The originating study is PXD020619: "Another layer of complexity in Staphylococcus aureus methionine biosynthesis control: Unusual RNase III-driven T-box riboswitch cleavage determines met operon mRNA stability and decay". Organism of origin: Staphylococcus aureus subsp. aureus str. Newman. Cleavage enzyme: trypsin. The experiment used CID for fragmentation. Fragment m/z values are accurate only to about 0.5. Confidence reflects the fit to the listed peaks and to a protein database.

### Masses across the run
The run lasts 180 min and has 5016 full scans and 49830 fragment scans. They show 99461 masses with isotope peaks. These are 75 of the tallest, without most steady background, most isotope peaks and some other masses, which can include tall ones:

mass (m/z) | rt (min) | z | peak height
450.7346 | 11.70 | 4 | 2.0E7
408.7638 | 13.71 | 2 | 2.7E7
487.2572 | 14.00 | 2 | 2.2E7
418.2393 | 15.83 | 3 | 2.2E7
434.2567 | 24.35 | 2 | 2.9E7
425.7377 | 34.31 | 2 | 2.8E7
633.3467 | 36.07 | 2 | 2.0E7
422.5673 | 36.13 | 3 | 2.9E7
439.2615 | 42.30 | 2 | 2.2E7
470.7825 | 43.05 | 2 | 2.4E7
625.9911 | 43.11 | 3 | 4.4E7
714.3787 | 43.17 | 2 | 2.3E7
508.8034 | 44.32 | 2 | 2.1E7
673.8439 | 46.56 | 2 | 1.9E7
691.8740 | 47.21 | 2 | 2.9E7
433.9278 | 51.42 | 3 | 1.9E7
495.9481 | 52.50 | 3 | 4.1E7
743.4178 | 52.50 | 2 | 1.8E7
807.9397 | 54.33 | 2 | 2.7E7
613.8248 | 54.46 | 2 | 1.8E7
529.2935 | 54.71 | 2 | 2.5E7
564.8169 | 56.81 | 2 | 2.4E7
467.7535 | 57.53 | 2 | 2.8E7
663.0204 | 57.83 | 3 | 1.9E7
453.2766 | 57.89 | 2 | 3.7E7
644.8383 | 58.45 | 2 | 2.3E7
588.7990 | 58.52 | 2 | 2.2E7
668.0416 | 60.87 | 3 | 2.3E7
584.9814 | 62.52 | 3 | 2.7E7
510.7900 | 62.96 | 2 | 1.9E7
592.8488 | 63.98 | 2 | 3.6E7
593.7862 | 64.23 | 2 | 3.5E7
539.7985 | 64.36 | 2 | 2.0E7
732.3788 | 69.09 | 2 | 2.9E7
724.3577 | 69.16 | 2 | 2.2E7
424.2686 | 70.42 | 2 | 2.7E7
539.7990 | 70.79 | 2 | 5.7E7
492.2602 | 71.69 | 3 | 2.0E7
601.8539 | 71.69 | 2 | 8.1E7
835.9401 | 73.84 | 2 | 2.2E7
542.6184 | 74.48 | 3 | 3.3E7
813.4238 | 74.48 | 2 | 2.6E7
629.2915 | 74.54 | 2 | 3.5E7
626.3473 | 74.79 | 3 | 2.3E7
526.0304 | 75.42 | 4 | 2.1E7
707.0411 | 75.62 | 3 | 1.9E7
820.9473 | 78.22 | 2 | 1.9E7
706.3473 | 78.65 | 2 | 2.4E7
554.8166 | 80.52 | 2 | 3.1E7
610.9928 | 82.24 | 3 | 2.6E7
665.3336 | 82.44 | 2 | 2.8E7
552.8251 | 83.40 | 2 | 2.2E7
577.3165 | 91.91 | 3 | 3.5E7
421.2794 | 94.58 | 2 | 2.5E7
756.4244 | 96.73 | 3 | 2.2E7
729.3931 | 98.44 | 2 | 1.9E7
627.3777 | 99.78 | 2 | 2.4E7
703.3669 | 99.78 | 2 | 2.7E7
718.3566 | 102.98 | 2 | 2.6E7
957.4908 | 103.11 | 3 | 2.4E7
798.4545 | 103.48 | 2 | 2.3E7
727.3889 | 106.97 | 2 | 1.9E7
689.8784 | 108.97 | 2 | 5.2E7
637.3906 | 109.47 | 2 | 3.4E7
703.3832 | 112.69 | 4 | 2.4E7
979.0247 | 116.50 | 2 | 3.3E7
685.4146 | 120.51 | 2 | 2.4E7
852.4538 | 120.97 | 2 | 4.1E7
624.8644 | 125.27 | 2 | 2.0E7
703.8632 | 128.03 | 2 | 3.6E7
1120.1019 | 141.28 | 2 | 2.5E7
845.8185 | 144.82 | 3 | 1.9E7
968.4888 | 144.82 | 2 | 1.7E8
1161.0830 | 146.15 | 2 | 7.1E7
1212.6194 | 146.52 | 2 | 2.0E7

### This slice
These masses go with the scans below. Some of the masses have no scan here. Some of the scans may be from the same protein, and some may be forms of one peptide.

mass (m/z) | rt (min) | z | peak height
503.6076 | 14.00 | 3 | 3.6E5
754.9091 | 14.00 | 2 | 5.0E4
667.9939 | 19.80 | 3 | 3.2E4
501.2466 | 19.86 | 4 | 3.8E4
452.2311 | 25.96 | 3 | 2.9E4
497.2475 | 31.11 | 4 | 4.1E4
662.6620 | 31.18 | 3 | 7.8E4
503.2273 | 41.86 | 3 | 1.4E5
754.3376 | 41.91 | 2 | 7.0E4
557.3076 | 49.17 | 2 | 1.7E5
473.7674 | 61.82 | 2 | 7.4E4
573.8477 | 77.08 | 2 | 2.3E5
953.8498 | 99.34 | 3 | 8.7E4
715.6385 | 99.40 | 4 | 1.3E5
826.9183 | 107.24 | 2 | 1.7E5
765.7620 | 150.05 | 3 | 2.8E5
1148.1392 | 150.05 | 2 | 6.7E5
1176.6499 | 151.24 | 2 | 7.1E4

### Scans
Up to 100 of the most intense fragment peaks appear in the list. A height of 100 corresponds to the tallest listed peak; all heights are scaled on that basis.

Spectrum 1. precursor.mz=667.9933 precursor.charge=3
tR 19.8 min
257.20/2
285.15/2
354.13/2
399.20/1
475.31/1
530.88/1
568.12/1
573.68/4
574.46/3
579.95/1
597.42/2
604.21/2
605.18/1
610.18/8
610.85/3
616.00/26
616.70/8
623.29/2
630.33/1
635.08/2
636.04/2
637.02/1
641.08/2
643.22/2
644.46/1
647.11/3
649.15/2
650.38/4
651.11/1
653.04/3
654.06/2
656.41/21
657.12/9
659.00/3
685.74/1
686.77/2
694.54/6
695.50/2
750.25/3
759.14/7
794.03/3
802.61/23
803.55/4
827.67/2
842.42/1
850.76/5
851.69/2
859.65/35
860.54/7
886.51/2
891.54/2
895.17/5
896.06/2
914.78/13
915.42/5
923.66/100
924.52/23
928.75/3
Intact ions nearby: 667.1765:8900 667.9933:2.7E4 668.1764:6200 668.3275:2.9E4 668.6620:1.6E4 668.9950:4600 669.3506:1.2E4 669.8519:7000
Marked peaks: 610.18 (y_17-H2O+++); 616.00 (y_17+++); 649.15 (y_18+++); 694.54 (y_12++); 759.14 (y_13++); 802.61 (y_14++); 859.65 (y_15++); 895.17 (y_16++); 914.78 (y_17-H2O++ or y_17-NH3++); 923.66 (y_17++); 928.75 (b_18++)
Top candidate: GVGANSEQLSAM(ox)NHDSLKK, probability 99%

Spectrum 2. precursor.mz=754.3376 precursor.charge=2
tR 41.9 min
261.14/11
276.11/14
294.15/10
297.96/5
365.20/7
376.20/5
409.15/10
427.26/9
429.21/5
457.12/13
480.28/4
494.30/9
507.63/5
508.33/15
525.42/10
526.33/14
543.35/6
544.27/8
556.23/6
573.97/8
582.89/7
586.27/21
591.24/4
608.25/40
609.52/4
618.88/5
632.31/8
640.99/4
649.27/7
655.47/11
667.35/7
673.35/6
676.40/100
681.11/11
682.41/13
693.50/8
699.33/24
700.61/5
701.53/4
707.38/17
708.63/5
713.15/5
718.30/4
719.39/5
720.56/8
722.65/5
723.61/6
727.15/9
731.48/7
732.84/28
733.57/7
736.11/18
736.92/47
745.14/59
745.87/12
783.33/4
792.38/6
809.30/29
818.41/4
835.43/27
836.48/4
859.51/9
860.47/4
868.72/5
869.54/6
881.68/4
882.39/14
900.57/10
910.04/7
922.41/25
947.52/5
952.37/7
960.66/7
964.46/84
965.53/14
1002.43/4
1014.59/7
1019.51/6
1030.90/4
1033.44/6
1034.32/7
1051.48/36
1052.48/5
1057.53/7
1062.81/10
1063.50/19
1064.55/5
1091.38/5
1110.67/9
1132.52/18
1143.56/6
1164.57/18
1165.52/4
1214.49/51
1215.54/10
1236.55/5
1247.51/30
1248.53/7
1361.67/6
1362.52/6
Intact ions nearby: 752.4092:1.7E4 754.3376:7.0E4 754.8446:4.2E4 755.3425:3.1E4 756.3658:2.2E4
Marked peaks: 261.14 (y_2); 276.11 (b_3-H2O); 294.15 (b_3); 376.20 (y_3); 429.21 (a_4); 457.12 (b_4); 526.33 (y_8++); 586.27 (b_5); 608.25 (y_9++); 632.31 (y_5-NH3); 649.27 (y_5); 676.40 (y_10++); 699.33 (b_6); 745.14 (precursor-H2O++); 792.38 (y_6-NH3); 809.30 (y_6); 859.51 (b_7); 860.47 (b_7 13C); 922.41 (y_7); 1019.51 (b_8); 1033.44 (y_8-H2O); 1051.48 (y_8); 1052.48 (y_8 13C); 1132.52 (b_9); 1214.49 (y_9); 1215.54 (y_9 13C); 1247.51 (b_10); 1248.53 (b_10 13C); 1361.67 (b_11); 1362.52 (b_11 13C)
Top candidate: GVHYEIC(cam)C(cam)IDNK, probability 99%

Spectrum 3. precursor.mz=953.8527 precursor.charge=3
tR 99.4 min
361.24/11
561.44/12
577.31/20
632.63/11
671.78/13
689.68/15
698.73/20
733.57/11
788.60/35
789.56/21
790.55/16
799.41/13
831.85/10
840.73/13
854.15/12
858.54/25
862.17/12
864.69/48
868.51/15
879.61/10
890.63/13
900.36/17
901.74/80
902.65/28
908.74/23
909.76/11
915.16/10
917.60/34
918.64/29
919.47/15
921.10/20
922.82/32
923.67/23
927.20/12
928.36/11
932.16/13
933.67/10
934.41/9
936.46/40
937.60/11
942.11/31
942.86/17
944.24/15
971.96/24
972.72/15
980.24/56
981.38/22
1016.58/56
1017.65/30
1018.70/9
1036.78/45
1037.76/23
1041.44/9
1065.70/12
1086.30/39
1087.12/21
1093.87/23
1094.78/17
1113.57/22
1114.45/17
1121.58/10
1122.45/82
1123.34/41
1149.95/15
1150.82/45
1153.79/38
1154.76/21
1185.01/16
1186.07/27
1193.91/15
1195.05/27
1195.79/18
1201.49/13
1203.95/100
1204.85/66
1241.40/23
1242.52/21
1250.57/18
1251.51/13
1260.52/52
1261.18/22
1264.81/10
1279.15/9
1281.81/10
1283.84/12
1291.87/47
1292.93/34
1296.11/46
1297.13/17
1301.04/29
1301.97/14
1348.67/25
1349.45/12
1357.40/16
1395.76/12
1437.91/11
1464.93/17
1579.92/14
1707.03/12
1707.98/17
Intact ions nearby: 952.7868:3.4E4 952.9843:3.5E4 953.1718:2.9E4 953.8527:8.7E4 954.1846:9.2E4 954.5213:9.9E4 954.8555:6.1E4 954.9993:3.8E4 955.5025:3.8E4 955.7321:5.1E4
Marked peaks: 361.24 (y_3); 561.44 (y_5); 698.73 (y_12++); 788.60 (y_7); 789.56 (y_7 13C); 854.15 (b_16++); 901.74 (y_8); 902.65 (y_8 13C); 917.60 (b_9); 922.82 (b_17++); 980.24 (b_18++); 1016.58 (y_9); 1017.65 (y_9 13C); 1036.78 (b_19++); 1086.30 (b_20++); 1093.87 (y_19++); 1122.45 (y_20++); 1153.79 (y_10); 1154.76 (y_10 13C); 1193.91 (b_22++); 1203.95 (y_21++); 1241.40 (b_23-H2O++); 1250.57 (b_23++); 1260.52 (y_22++); 1264.81 (b_12); 1281.81 (y_11); 1291.87 (b_24-H2O++); 1296.11 (y_23++); 1301.04 (b_24++); 1357.40 (b_25++); 1395.76 (y_12); 1464.93 (b_14); 1707.03 (b_16)
Top candidate: VGIALYGSRPYSSLNQHDIVQSLTLK, probability 99%

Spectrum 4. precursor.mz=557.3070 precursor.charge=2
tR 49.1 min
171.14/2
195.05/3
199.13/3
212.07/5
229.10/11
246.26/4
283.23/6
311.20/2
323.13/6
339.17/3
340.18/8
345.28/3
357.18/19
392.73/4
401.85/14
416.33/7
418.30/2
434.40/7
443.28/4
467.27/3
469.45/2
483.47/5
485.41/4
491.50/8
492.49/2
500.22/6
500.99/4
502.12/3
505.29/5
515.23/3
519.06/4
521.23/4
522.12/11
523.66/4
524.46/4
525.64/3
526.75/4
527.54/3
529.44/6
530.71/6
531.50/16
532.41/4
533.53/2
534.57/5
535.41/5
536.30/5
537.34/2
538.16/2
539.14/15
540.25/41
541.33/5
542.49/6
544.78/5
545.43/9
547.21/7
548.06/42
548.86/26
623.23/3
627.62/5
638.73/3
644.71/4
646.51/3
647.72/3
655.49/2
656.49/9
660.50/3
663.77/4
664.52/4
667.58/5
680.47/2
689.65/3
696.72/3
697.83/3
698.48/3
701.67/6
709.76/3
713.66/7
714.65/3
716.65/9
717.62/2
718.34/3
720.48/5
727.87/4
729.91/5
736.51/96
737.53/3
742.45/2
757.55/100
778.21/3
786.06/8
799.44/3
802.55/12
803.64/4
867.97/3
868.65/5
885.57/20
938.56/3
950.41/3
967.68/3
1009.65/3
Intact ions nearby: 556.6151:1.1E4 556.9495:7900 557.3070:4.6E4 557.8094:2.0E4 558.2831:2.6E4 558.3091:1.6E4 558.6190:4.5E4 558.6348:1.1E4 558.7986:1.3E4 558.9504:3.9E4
Marked peaks: 212.07 (b_2-NH3); 229.10 (b_2); 246.26 (y_2); 339.17 (b_3-H2O); 340.18 (b_3-NH3); 345.28 (y_3); 357.18 (b_3); 416.33 (y_4); 548.06 (precursor-H2O++); 660.50 (y_6); 757.55 (y_7); 885.57 (y_8)
Top candidate: NNQPLMAVVK, probability 99%

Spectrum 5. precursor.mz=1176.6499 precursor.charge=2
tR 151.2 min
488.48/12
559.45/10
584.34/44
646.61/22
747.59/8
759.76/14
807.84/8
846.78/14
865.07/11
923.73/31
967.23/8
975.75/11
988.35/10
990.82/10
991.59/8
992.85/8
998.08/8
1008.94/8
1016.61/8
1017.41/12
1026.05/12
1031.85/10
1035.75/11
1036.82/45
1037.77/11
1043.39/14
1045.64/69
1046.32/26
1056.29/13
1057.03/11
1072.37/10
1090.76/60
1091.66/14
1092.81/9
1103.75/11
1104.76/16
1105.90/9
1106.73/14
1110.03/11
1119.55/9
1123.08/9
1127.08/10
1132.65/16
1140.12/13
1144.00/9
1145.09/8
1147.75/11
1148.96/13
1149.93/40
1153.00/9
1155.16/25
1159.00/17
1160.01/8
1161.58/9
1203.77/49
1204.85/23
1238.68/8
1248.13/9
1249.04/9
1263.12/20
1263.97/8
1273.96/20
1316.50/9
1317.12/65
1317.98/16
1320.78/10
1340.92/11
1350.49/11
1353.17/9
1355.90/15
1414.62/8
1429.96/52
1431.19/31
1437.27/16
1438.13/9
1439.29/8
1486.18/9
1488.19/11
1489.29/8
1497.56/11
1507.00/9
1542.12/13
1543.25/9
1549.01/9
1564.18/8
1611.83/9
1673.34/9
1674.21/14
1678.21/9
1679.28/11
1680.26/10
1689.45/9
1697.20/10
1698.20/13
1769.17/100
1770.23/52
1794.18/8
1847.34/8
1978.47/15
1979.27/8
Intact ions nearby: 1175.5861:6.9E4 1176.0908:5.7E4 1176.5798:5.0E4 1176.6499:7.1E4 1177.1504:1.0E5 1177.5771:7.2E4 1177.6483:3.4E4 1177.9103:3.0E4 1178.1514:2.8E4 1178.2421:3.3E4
Marked peaks: 488.48 (y_4); 559.45 (y_5); 584.34 (b_5); 646.61 (y_6); 759.76 (y_7); 846.78 (y_8); 923.73 (b_8); 975.75 (y_9); 1008.94 (a_9); 1036.82 (b_9); 1037.77 (b_9 13C); 1056.29 (y_19++); 1090.76 (y_10); 1091.66 (y_10 13C); 1149.93 (b_10); 1203.77 (y_11); 1204.85 (y_11 13C); 1263.12 (b_11); 1263.97 (b_11 13C); 1317.12 (y_12); 1317.98 (y_12 13C); 1429.96 (y_13); 1507.00 (b_13); 1769.17 (y_16); 1770.23 (y_16 13C); 1794.18 (b_16); 1847.34 (b_17-H2O); 1978.47 (b_18); 1979.27 (b_18 13C)
Top candidate: (cam)-AIVNEPEILLLDESLSALDLK, probability 75%

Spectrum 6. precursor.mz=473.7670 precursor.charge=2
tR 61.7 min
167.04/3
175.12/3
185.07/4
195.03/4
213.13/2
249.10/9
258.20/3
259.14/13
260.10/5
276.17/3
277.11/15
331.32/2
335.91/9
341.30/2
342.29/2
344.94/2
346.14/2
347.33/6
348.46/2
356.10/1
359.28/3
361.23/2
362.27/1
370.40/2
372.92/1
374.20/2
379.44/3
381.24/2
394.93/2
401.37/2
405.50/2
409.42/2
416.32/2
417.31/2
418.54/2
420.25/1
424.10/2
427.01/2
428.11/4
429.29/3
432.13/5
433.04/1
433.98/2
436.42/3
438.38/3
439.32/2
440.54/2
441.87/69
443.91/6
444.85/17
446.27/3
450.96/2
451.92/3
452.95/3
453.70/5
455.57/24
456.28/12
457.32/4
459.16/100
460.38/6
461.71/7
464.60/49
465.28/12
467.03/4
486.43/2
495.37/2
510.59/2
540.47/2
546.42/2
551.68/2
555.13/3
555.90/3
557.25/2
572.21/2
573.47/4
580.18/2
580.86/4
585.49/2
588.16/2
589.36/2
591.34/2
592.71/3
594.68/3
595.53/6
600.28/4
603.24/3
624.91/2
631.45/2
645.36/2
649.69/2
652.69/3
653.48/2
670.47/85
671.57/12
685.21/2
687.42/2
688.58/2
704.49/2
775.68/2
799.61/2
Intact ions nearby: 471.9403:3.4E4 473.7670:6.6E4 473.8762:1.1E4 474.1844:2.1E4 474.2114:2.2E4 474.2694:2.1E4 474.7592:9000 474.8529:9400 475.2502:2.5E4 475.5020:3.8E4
Marked peaks: 249.10 (a_2); 259.14 (b_2-H2O); 277.11 (b_2); 335.91 (y_6++); 346.14 (a_3); 347.33 (y_3); 374.20 (b_3); 464.60 (precursor-H2O++); 573.47 (y_5); 600.28 (b_5); 670.47 (y_6); 671.57 (y_6 13C)
Top candidate: M(ox)EPLLSLK, probability 99%

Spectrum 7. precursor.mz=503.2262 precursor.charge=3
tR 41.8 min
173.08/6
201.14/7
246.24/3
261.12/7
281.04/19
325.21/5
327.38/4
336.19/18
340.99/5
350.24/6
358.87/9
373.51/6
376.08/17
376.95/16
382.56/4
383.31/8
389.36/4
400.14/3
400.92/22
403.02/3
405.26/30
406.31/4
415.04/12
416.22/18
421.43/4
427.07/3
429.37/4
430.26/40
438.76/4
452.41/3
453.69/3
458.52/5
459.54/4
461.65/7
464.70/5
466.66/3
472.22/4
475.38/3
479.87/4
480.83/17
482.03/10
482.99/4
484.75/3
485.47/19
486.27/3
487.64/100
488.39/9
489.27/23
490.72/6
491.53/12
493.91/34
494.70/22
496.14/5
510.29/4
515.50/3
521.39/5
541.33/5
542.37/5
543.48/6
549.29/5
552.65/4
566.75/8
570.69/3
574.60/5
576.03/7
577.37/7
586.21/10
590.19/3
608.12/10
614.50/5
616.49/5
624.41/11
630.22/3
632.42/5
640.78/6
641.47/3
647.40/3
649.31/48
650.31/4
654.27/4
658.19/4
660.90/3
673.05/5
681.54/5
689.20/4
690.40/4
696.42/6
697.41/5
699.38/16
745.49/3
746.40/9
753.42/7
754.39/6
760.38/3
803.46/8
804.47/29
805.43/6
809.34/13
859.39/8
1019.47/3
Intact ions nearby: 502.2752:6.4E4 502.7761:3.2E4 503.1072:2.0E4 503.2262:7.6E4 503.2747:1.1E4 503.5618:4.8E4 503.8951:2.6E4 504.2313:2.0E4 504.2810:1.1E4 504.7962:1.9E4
The same neutral mass as scan 2, at another charge and at about the same time. Recurring here: scan 2's b_6, b_7, b_8, y_2, y_3, y_5, y_6 and y_9++.
Marked peaks: 261.12 (y_2); 376.08 (y_3); 405.26 (y_6++); 430.26 (b_7++); 489.27 (y_4); 566.75 (b_9++); 586.21 (b_5); 608.12 (y_9++); 624.41 (b_10++); 649.31 (y_5); 650.31 (y_5 13C); 699.38 (b_6); 809.34 (y_6); 859.39 (b_7); 1019.47 (b_8)
Top candidate: GVHYEIC(cam)C(cam)IDNK, probability 99%

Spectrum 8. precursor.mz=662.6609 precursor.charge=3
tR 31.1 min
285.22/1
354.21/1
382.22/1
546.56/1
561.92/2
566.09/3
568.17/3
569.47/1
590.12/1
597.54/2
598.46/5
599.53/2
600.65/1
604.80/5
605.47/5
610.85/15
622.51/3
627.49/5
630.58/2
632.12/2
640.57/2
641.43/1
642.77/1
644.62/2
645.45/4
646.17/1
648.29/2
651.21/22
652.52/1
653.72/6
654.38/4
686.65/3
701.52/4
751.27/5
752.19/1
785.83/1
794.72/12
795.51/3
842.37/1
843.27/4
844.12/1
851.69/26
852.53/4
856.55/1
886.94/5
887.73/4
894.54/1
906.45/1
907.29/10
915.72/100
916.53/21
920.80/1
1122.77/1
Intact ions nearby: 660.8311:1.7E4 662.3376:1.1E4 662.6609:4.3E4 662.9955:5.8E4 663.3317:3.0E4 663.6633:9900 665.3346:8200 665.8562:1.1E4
Compared with scan 1, this peptide measures about 16.00 Da lighter. Moved by the same mass, divided by the ion's charge: that scan's y_12++ to 686.65, y_13++ to 751.27, y_14++ to 794.72, y_15++ to 851.69, y_16++ to 886.94.
Marked peaks: 566.09 (y_10++); 568.17 (y_15+++); 610.85 (y_17+++); 622.51 (y_11++); 686.65 (y_12++); 751.27 (y_13++); 794.72 (y_14++); 851.69 (y_15++); 886.94 (y_16++); 907.29 (y_17-NH3++); 915.72 (y_17++)
Top candidate: GVGANSEQLSAMNHDSLKK, probability 99%

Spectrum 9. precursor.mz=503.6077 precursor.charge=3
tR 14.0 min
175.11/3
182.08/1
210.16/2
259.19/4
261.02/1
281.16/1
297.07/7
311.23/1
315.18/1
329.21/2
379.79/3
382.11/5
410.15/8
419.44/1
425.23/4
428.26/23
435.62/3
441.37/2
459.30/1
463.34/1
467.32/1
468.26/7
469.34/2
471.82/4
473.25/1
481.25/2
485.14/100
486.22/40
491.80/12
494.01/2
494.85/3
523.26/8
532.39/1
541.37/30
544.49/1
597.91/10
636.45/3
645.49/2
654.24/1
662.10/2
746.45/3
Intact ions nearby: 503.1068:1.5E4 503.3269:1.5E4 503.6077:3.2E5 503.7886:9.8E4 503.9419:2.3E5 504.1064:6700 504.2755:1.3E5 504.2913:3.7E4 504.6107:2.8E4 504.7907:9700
Marked peaks: 175.11 (y_1); 297.07 (b_3-H2O); 379.79 (y_6++); 410.15 (b_4-H2O); 428.26 (b_4 or y_7++); 485.14 (y_8++); 523.26 (b_5-H2O); 541.37 (b_5 or y_9++); 597.91 (y_10++); 636.45 (b_6-H2O)
Top candidate: EGQILLPHHTHAR, probability 99%

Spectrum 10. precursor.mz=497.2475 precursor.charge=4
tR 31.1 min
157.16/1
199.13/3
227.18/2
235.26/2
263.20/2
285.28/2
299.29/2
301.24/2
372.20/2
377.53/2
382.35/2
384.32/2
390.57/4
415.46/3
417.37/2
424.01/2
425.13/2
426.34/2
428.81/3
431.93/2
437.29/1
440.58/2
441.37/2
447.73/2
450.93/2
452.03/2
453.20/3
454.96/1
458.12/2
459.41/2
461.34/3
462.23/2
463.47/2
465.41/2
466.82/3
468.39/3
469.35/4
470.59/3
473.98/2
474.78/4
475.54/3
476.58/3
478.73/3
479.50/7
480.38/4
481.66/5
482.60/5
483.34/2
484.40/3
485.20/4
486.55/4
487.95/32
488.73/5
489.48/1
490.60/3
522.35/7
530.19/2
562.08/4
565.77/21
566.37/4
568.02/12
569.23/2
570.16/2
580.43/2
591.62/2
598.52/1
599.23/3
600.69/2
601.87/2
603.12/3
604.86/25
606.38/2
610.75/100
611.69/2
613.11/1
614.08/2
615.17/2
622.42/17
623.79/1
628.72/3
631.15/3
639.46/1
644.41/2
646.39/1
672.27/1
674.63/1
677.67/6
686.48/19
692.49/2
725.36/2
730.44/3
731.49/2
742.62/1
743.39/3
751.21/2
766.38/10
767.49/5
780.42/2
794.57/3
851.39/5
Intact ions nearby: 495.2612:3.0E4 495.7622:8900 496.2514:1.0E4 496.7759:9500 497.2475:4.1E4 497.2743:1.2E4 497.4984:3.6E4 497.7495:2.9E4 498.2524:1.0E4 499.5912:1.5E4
Same neutral mass as scan 8, in a different charge state and at about the same time. Recurring here: scan 8's y_10++, y_11++, y_12++, y_15+++ and y_17+++.
Marked peaks: 565.77 (y_10++); 568.02 (y_15+++); 604.86 (y_17-H2O+++); 610.75 (y_17+++); 615.17 (b_7); 622.42 (y_11++); 686.48 (y_12++); 743.39 (b_8)
Top candidate: GVGANSEQLSAMNHDSLKK, probability 99%

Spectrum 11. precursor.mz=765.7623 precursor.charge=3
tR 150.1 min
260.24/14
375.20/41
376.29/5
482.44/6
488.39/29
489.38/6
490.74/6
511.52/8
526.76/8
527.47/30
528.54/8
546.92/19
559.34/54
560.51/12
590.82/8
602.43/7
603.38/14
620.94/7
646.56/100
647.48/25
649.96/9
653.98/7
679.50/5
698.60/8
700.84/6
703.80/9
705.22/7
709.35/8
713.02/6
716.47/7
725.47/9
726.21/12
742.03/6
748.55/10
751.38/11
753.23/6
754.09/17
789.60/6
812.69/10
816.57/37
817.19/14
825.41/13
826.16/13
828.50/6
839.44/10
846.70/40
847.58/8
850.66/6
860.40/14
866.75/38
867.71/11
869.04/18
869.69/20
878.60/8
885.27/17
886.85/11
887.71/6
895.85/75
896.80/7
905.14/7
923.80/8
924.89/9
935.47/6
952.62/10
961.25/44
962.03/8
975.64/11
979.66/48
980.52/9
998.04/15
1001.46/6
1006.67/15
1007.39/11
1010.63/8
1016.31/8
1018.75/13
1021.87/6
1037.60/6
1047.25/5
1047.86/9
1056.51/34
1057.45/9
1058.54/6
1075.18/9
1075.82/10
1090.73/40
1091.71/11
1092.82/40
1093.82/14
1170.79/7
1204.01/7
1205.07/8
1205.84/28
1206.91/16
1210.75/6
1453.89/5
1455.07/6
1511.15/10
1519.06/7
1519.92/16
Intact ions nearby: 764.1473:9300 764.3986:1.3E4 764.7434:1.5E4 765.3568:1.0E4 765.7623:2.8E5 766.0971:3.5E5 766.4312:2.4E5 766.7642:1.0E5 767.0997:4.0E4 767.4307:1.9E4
Marked peaks: 260.24 (y_2); 375.20 (y_3); 376.29 (y_3 13C); 488.39 (y_4 or y_9++); 527.47 (b_5); 528.54 (b_5 13C); 546.92 (b_10++); 559.34 (y_5); 560.51 (y_5 13C); 602.43 (y_11++); 603.38 (b_11++); 646.56 (y_6); 647.48 (y_6 13C); 725.47 (b_13++ or a_7); 816.57 (b_15-H2O++); 846.70 (y_8); 847.58 (y_8 13C); 866.75 (b_8); 867.71 (b_8 13C); 869.04 (b_16++); 885.27 (y_16++); 895.85 (b_17-H2O++); 961.25 (b_18++); 975.64 (y_9); 979.66 (b_9); 980.52 (b_9 13C); 1006.67 (y_18++); 1018.75 (b_19++); 1047.25 (y_19-H2O++); 1056.51 (y_19++); 1075.18 (b_20++); 1090.73 (y_10); 1091.71 (y_10 13C); 1092.82 (b_10); 1093.82 (b_10 13C); 1205.84 (b_11); 1206.91 (b_11 13C); 1519.06 (b_14-H2O); 1519.92 (b_14-NH3)
Top candidate: AIVNEPEILLLDESLSALDLK, probability 99%

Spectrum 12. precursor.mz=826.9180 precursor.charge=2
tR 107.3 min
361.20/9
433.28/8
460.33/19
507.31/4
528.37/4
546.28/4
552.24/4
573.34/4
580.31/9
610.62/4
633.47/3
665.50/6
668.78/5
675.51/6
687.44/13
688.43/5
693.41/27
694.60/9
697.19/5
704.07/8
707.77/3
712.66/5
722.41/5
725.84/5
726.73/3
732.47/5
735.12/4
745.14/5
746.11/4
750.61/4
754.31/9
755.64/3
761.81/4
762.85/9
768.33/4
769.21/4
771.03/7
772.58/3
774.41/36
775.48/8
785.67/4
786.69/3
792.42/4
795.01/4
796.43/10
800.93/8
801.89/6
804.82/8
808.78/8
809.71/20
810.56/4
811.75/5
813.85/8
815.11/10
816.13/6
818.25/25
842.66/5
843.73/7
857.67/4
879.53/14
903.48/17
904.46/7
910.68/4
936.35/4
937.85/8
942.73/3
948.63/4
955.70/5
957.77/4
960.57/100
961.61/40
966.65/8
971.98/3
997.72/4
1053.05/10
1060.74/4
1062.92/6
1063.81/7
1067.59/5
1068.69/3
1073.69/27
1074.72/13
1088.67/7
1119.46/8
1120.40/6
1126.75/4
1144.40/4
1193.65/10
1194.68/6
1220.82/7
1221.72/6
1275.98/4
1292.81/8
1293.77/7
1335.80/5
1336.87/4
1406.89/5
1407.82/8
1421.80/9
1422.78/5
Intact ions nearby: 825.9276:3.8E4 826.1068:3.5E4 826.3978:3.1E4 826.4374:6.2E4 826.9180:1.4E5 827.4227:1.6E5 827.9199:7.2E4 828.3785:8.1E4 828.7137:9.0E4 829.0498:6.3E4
Marked peaks: 361.20 (y_3); 433.28 (b_4); 460.33 (y_4); 552.24 (a_5); 573.34 (y_5); 580.31 (b_5); 665.50 (a_6); 687.44 (y_6); 688.43 (y_6 13C); 693.41 (b_6); 694.60 (b_6 13C); 722.41 (a_7); 732.47 (b_7-H2O); 774.41 (y_7); 775.48 (y_7 13C); 818.25 (precursor-H2O++); 879.53 (b_8); 903.48 (y_8); 904.46 (y_8 13C); 960.57 (y_9); 961.61 (y_9 13C); 966.65 (b_9); 1073.69 (y_10); 1074.72 (y_10 13C); 1193.65 (b_11); 1194.68 (b_11 13C); 1292.81 (b_12); 1293.77 (b_12 13C); 1335.80 (y_12); 1336.87 (y_12 13C); 1421.80 (b_13); 1422.78 (b_13 13C)
Top candidate: FVADFIGESNIVEGR, probability 99%

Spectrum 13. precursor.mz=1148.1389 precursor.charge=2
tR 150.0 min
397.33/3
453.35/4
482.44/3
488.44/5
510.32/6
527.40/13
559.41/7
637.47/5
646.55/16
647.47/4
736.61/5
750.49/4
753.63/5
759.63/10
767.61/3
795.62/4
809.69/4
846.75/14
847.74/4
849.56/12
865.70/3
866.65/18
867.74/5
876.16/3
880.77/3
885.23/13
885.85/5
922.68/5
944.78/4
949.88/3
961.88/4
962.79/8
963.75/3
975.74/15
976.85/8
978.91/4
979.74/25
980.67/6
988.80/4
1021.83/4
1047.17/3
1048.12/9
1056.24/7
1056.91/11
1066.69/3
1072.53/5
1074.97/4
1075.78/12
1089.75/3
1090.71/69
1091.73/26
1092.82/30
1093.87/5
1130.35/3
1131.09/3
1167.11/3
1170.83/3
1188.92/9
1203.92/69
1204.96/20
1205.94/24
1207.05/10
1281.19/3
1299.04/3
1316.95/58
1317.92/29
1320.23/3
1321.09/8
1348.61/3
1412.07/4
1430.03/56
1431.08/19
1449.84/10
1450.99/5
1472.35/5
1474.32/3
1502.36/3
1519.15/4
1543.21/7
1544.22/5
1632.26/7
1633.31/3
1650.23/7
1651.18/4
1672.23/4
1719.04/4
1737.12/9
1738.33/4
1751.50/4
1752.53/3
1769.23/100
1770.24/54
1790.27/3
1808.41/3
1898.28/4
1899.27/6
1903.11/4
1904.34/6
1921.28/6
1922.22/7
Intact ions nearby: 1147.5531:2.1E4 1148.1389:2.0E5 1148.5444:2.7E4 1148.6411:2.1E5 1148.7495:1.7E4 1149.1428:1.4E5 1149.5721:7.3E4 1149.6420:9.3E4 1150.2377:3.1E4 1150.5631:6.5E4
Same neutral mass as scan 11, at another charge and at about the same time. Recurring here: that scan's b_11, y_5, y_6, y_8, y_9, y_10, y_16++ and y_19++.
Marked peaks: 488.44 (y_4); 527.40 (b_5); 559.41 (y_5); 646.55 (y_6); 647.47 (y_6 13C); 736.61 (b_7-NH3); 753.63 (b_7); 759.63 (y_7); 846.75 (y_8); 847.74 (y_8 13C); 849.56 (b_8-NH3); 866.65 (b_8); 867.74 (b_8 13C); 885.23 (y_16++); 962.79 (b_9-NH3); 963.75 (b_9-NH3 13C); 975.74 (y_9); 976.85 (y_9 13C); 979.74 (b_9); 980.67 (b_9 13C); 1056.24 (y_19++); 1075.78 (b_10-NH3); 1090.71 (y_10); 1091.73 (y_10 13C); 1092.82 (b_10); 1093.87 (b_10 13C); 1188.92 (b_11-NH3); 1203.92 (y_11); 1204.96 (y_11 13C); 1205.94 (b_11); 1207.05 (b_11 13C); 1316.95 (y_12); 1317.92 (y_12 13C); 1412.07 (y_13-H2O); 1430.03 (y_13); 1431.08 (y_13 13C); 1449.84 (b_13); 1450.99 (b_13 13C); 1543.21 (y_14); 1544.22 (y_14 13C); 1650.23 (b_15); 1651.18 (b_15 13C); 1672.23 (y_15); 1719.04 (b_16-H2O); 1737.12 (b_16); 1769.23 (y_16); 1770.24 (y_16 13C); 1898.28 (y_17); 1921.28 (b_18); 1922.22 (b_18 13C)
Top candidate: AIVNEPEILLLDESLSALDLK, probability 99%

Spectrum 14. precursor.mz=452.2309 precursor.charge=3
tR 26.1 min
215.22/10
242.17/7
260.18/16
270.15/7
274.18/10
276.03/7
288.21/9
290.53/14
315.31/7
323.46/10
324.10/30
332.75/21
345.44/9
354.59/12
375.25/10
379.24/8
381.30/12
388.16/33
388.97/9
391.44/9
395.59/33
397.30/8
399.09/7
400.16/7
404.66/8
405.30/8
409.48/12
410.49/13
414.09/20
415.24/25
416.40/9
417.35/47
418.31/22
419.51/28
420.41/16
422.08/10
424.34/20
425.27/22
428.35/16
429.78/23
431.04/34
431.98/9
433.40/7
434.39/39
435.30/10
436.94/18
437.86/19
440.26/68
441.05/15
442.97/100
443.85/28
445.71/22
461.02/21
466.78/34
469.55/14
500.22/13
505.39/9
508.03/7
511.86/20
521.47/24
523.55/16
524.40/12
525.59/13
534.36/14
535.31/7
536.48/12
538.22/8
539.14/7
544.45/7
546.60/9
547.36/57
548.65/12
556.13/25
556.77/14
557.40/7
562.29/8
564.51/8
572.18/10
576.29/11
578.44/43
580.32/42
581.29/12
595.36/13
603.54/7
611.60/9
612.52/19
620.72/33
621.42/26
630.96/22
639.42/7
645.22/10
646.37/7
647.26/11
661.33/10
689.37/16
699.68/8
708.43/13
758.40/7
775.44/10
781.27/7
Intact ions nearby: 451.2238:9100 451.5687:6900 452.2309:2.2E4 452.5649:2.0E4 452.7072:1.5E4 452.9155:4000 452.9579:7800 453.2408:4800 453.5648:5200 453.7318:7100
Marked peaks: 242.17 (a_2); 288.21 (y_2); 324.10 (b_5++); 388.16 (b_6++); 417.35 (y_3); 428.35 (y_6++); 500.22 (b_4); 534.36 (b_8++ or y_8-H2O++); 562.29 (y_4-H2O); 580.32 (y_4); 581.29 (y_4 13C); 621.42 (y_9++); 647.26 (b_5); 708.43 (y_5); 758.40 (b_6-NH3); 775.44 (b_6)
Top candidate: LRTEM(ox)QYELR, probability 99%

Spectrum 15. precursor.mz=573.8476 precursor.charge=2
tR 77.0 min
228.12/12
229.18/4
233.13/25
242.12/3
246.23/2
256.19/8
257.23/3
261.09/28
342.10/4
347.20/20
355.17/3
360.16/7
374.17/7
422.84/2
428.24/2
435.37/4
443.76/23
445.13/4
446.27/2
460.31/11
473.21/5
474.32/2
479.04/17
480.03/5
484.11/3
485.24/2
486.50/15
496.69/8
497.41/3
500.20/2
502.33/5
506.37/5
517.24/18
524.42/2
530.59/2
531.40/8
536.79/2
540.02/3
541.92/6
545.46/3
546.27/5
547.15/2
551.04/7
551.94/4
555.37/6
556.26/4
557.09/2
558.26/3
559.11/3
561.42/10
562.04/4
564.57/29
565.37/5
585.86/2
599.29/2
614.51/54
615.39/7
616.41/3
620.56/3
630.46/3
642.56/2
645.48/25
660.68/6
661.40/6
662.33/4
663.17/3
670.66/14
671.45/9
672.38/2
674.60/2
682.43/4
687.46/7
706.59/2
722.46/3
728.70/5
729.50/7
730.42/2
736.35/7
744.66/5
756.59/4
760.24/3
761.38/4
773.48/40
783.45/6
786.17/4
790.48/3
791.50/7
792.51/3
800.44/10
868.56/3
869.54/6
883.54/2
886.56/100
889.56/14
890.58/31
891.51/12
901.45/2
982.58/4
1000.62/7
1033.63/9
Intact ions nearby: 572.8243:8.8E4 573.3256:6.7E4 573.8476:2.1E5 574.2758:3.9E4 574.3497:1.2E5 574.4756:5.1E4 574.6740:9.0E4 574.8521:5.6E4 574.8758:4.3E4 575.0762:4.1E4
Marked peaks: 228.12 (y_2-H2O); 233.13 (a_2); 246.23 (y_2); 261.09 (b_2); 347.20 (y_3); 374.17 (b_3); 443.76 (y_8++); 460.31 (y_4); 502.33 (b_4); 517.24 (y_9++); 531.40 (y_5); 599.29 (b_5-NH3); 645.48 (y_6); 687.46 (b_6); 773.48 (y_7); 783.45 (b_7-NH3); 800.44 (b_7); 868.56 (y_8-H2O); 869.54 (y_8-NH3); 883.54 (b_8-H2O); 886.56 (y_8); 901.45 (b_8); 982.58 (b_9-H2O); 1000.62 (b_9); 1033.63 (y_9)
Top candidate: IFLQNAITVK, probability 99%

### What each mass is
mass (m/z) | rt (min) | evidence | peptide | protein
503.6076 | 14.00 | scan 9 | EGQILLPHHTHAR | alr2
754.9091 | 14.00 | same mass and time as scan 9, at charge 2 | EGQILLPHHTHAR | alr2
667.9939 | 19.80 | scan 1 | GVGANSEQLSAM(ox)NHDSLKK | alr2
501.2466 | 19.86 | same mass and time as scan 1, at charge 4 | GVGANSEQLSAM(ox)NHDSLKK | alr2
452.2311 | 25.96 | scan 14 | LRTEM(ox)QYELR | potA
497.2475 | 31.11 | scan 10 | GVGANSEQLSAMNHDSLKK | alr2
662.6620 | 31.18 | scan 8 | GVGANSEQLSAMNHDSLKK | alr2
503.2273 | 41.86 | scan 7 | GVHYEIC(cam)C(cam)IDNK | potA
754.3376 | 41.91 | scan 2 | GVHYEIC(cam)C(cam)IDNK | potA
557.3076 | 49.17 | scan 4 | NNQPLMAVVK | alr2
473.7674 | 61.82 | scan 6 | M(ox)EPLLSLK | potA
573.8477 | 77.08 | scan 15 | IFLQNAITVK | alr2
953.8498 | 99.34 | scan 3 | VGIALYGSRPYSSLNQHDIVQSLTLK | a variant or close relative of alr2
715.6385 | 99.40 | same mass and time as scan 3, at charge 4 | VGIALYGSRPYSSLNQHDIVQSLTLK | a variant or close relative of alr2
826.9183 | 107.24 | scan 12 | FVADFIGESNIVEGR | potA
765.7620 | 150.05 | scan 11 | AIVNEPEILLLDESLSALDLK | potA
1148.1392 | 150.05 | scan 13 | AIVNEPEILLLDESLSALDLK | potA
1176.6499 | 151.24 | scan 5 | (cam)-AIVNEPEILLLDESLSALDLK (uncertain) | potA, if the peptide is right

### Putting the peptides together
- Scans 1, 3, 4, 8, 9, 10 and 15: 5 peptides of Alanine racemase 2 (alr2, P63482) or of its close relatives.
- Scans 2, 6, 7, 11, 12, 13 and 14: 5 peptides of Spermidine/putrescine import ATP-binding protein PotA (potA, Q99V03). These scans cover residues 1-8, 148-178, 230-244 and 301-312 of its 364 residues. Scan 5 may belong here too.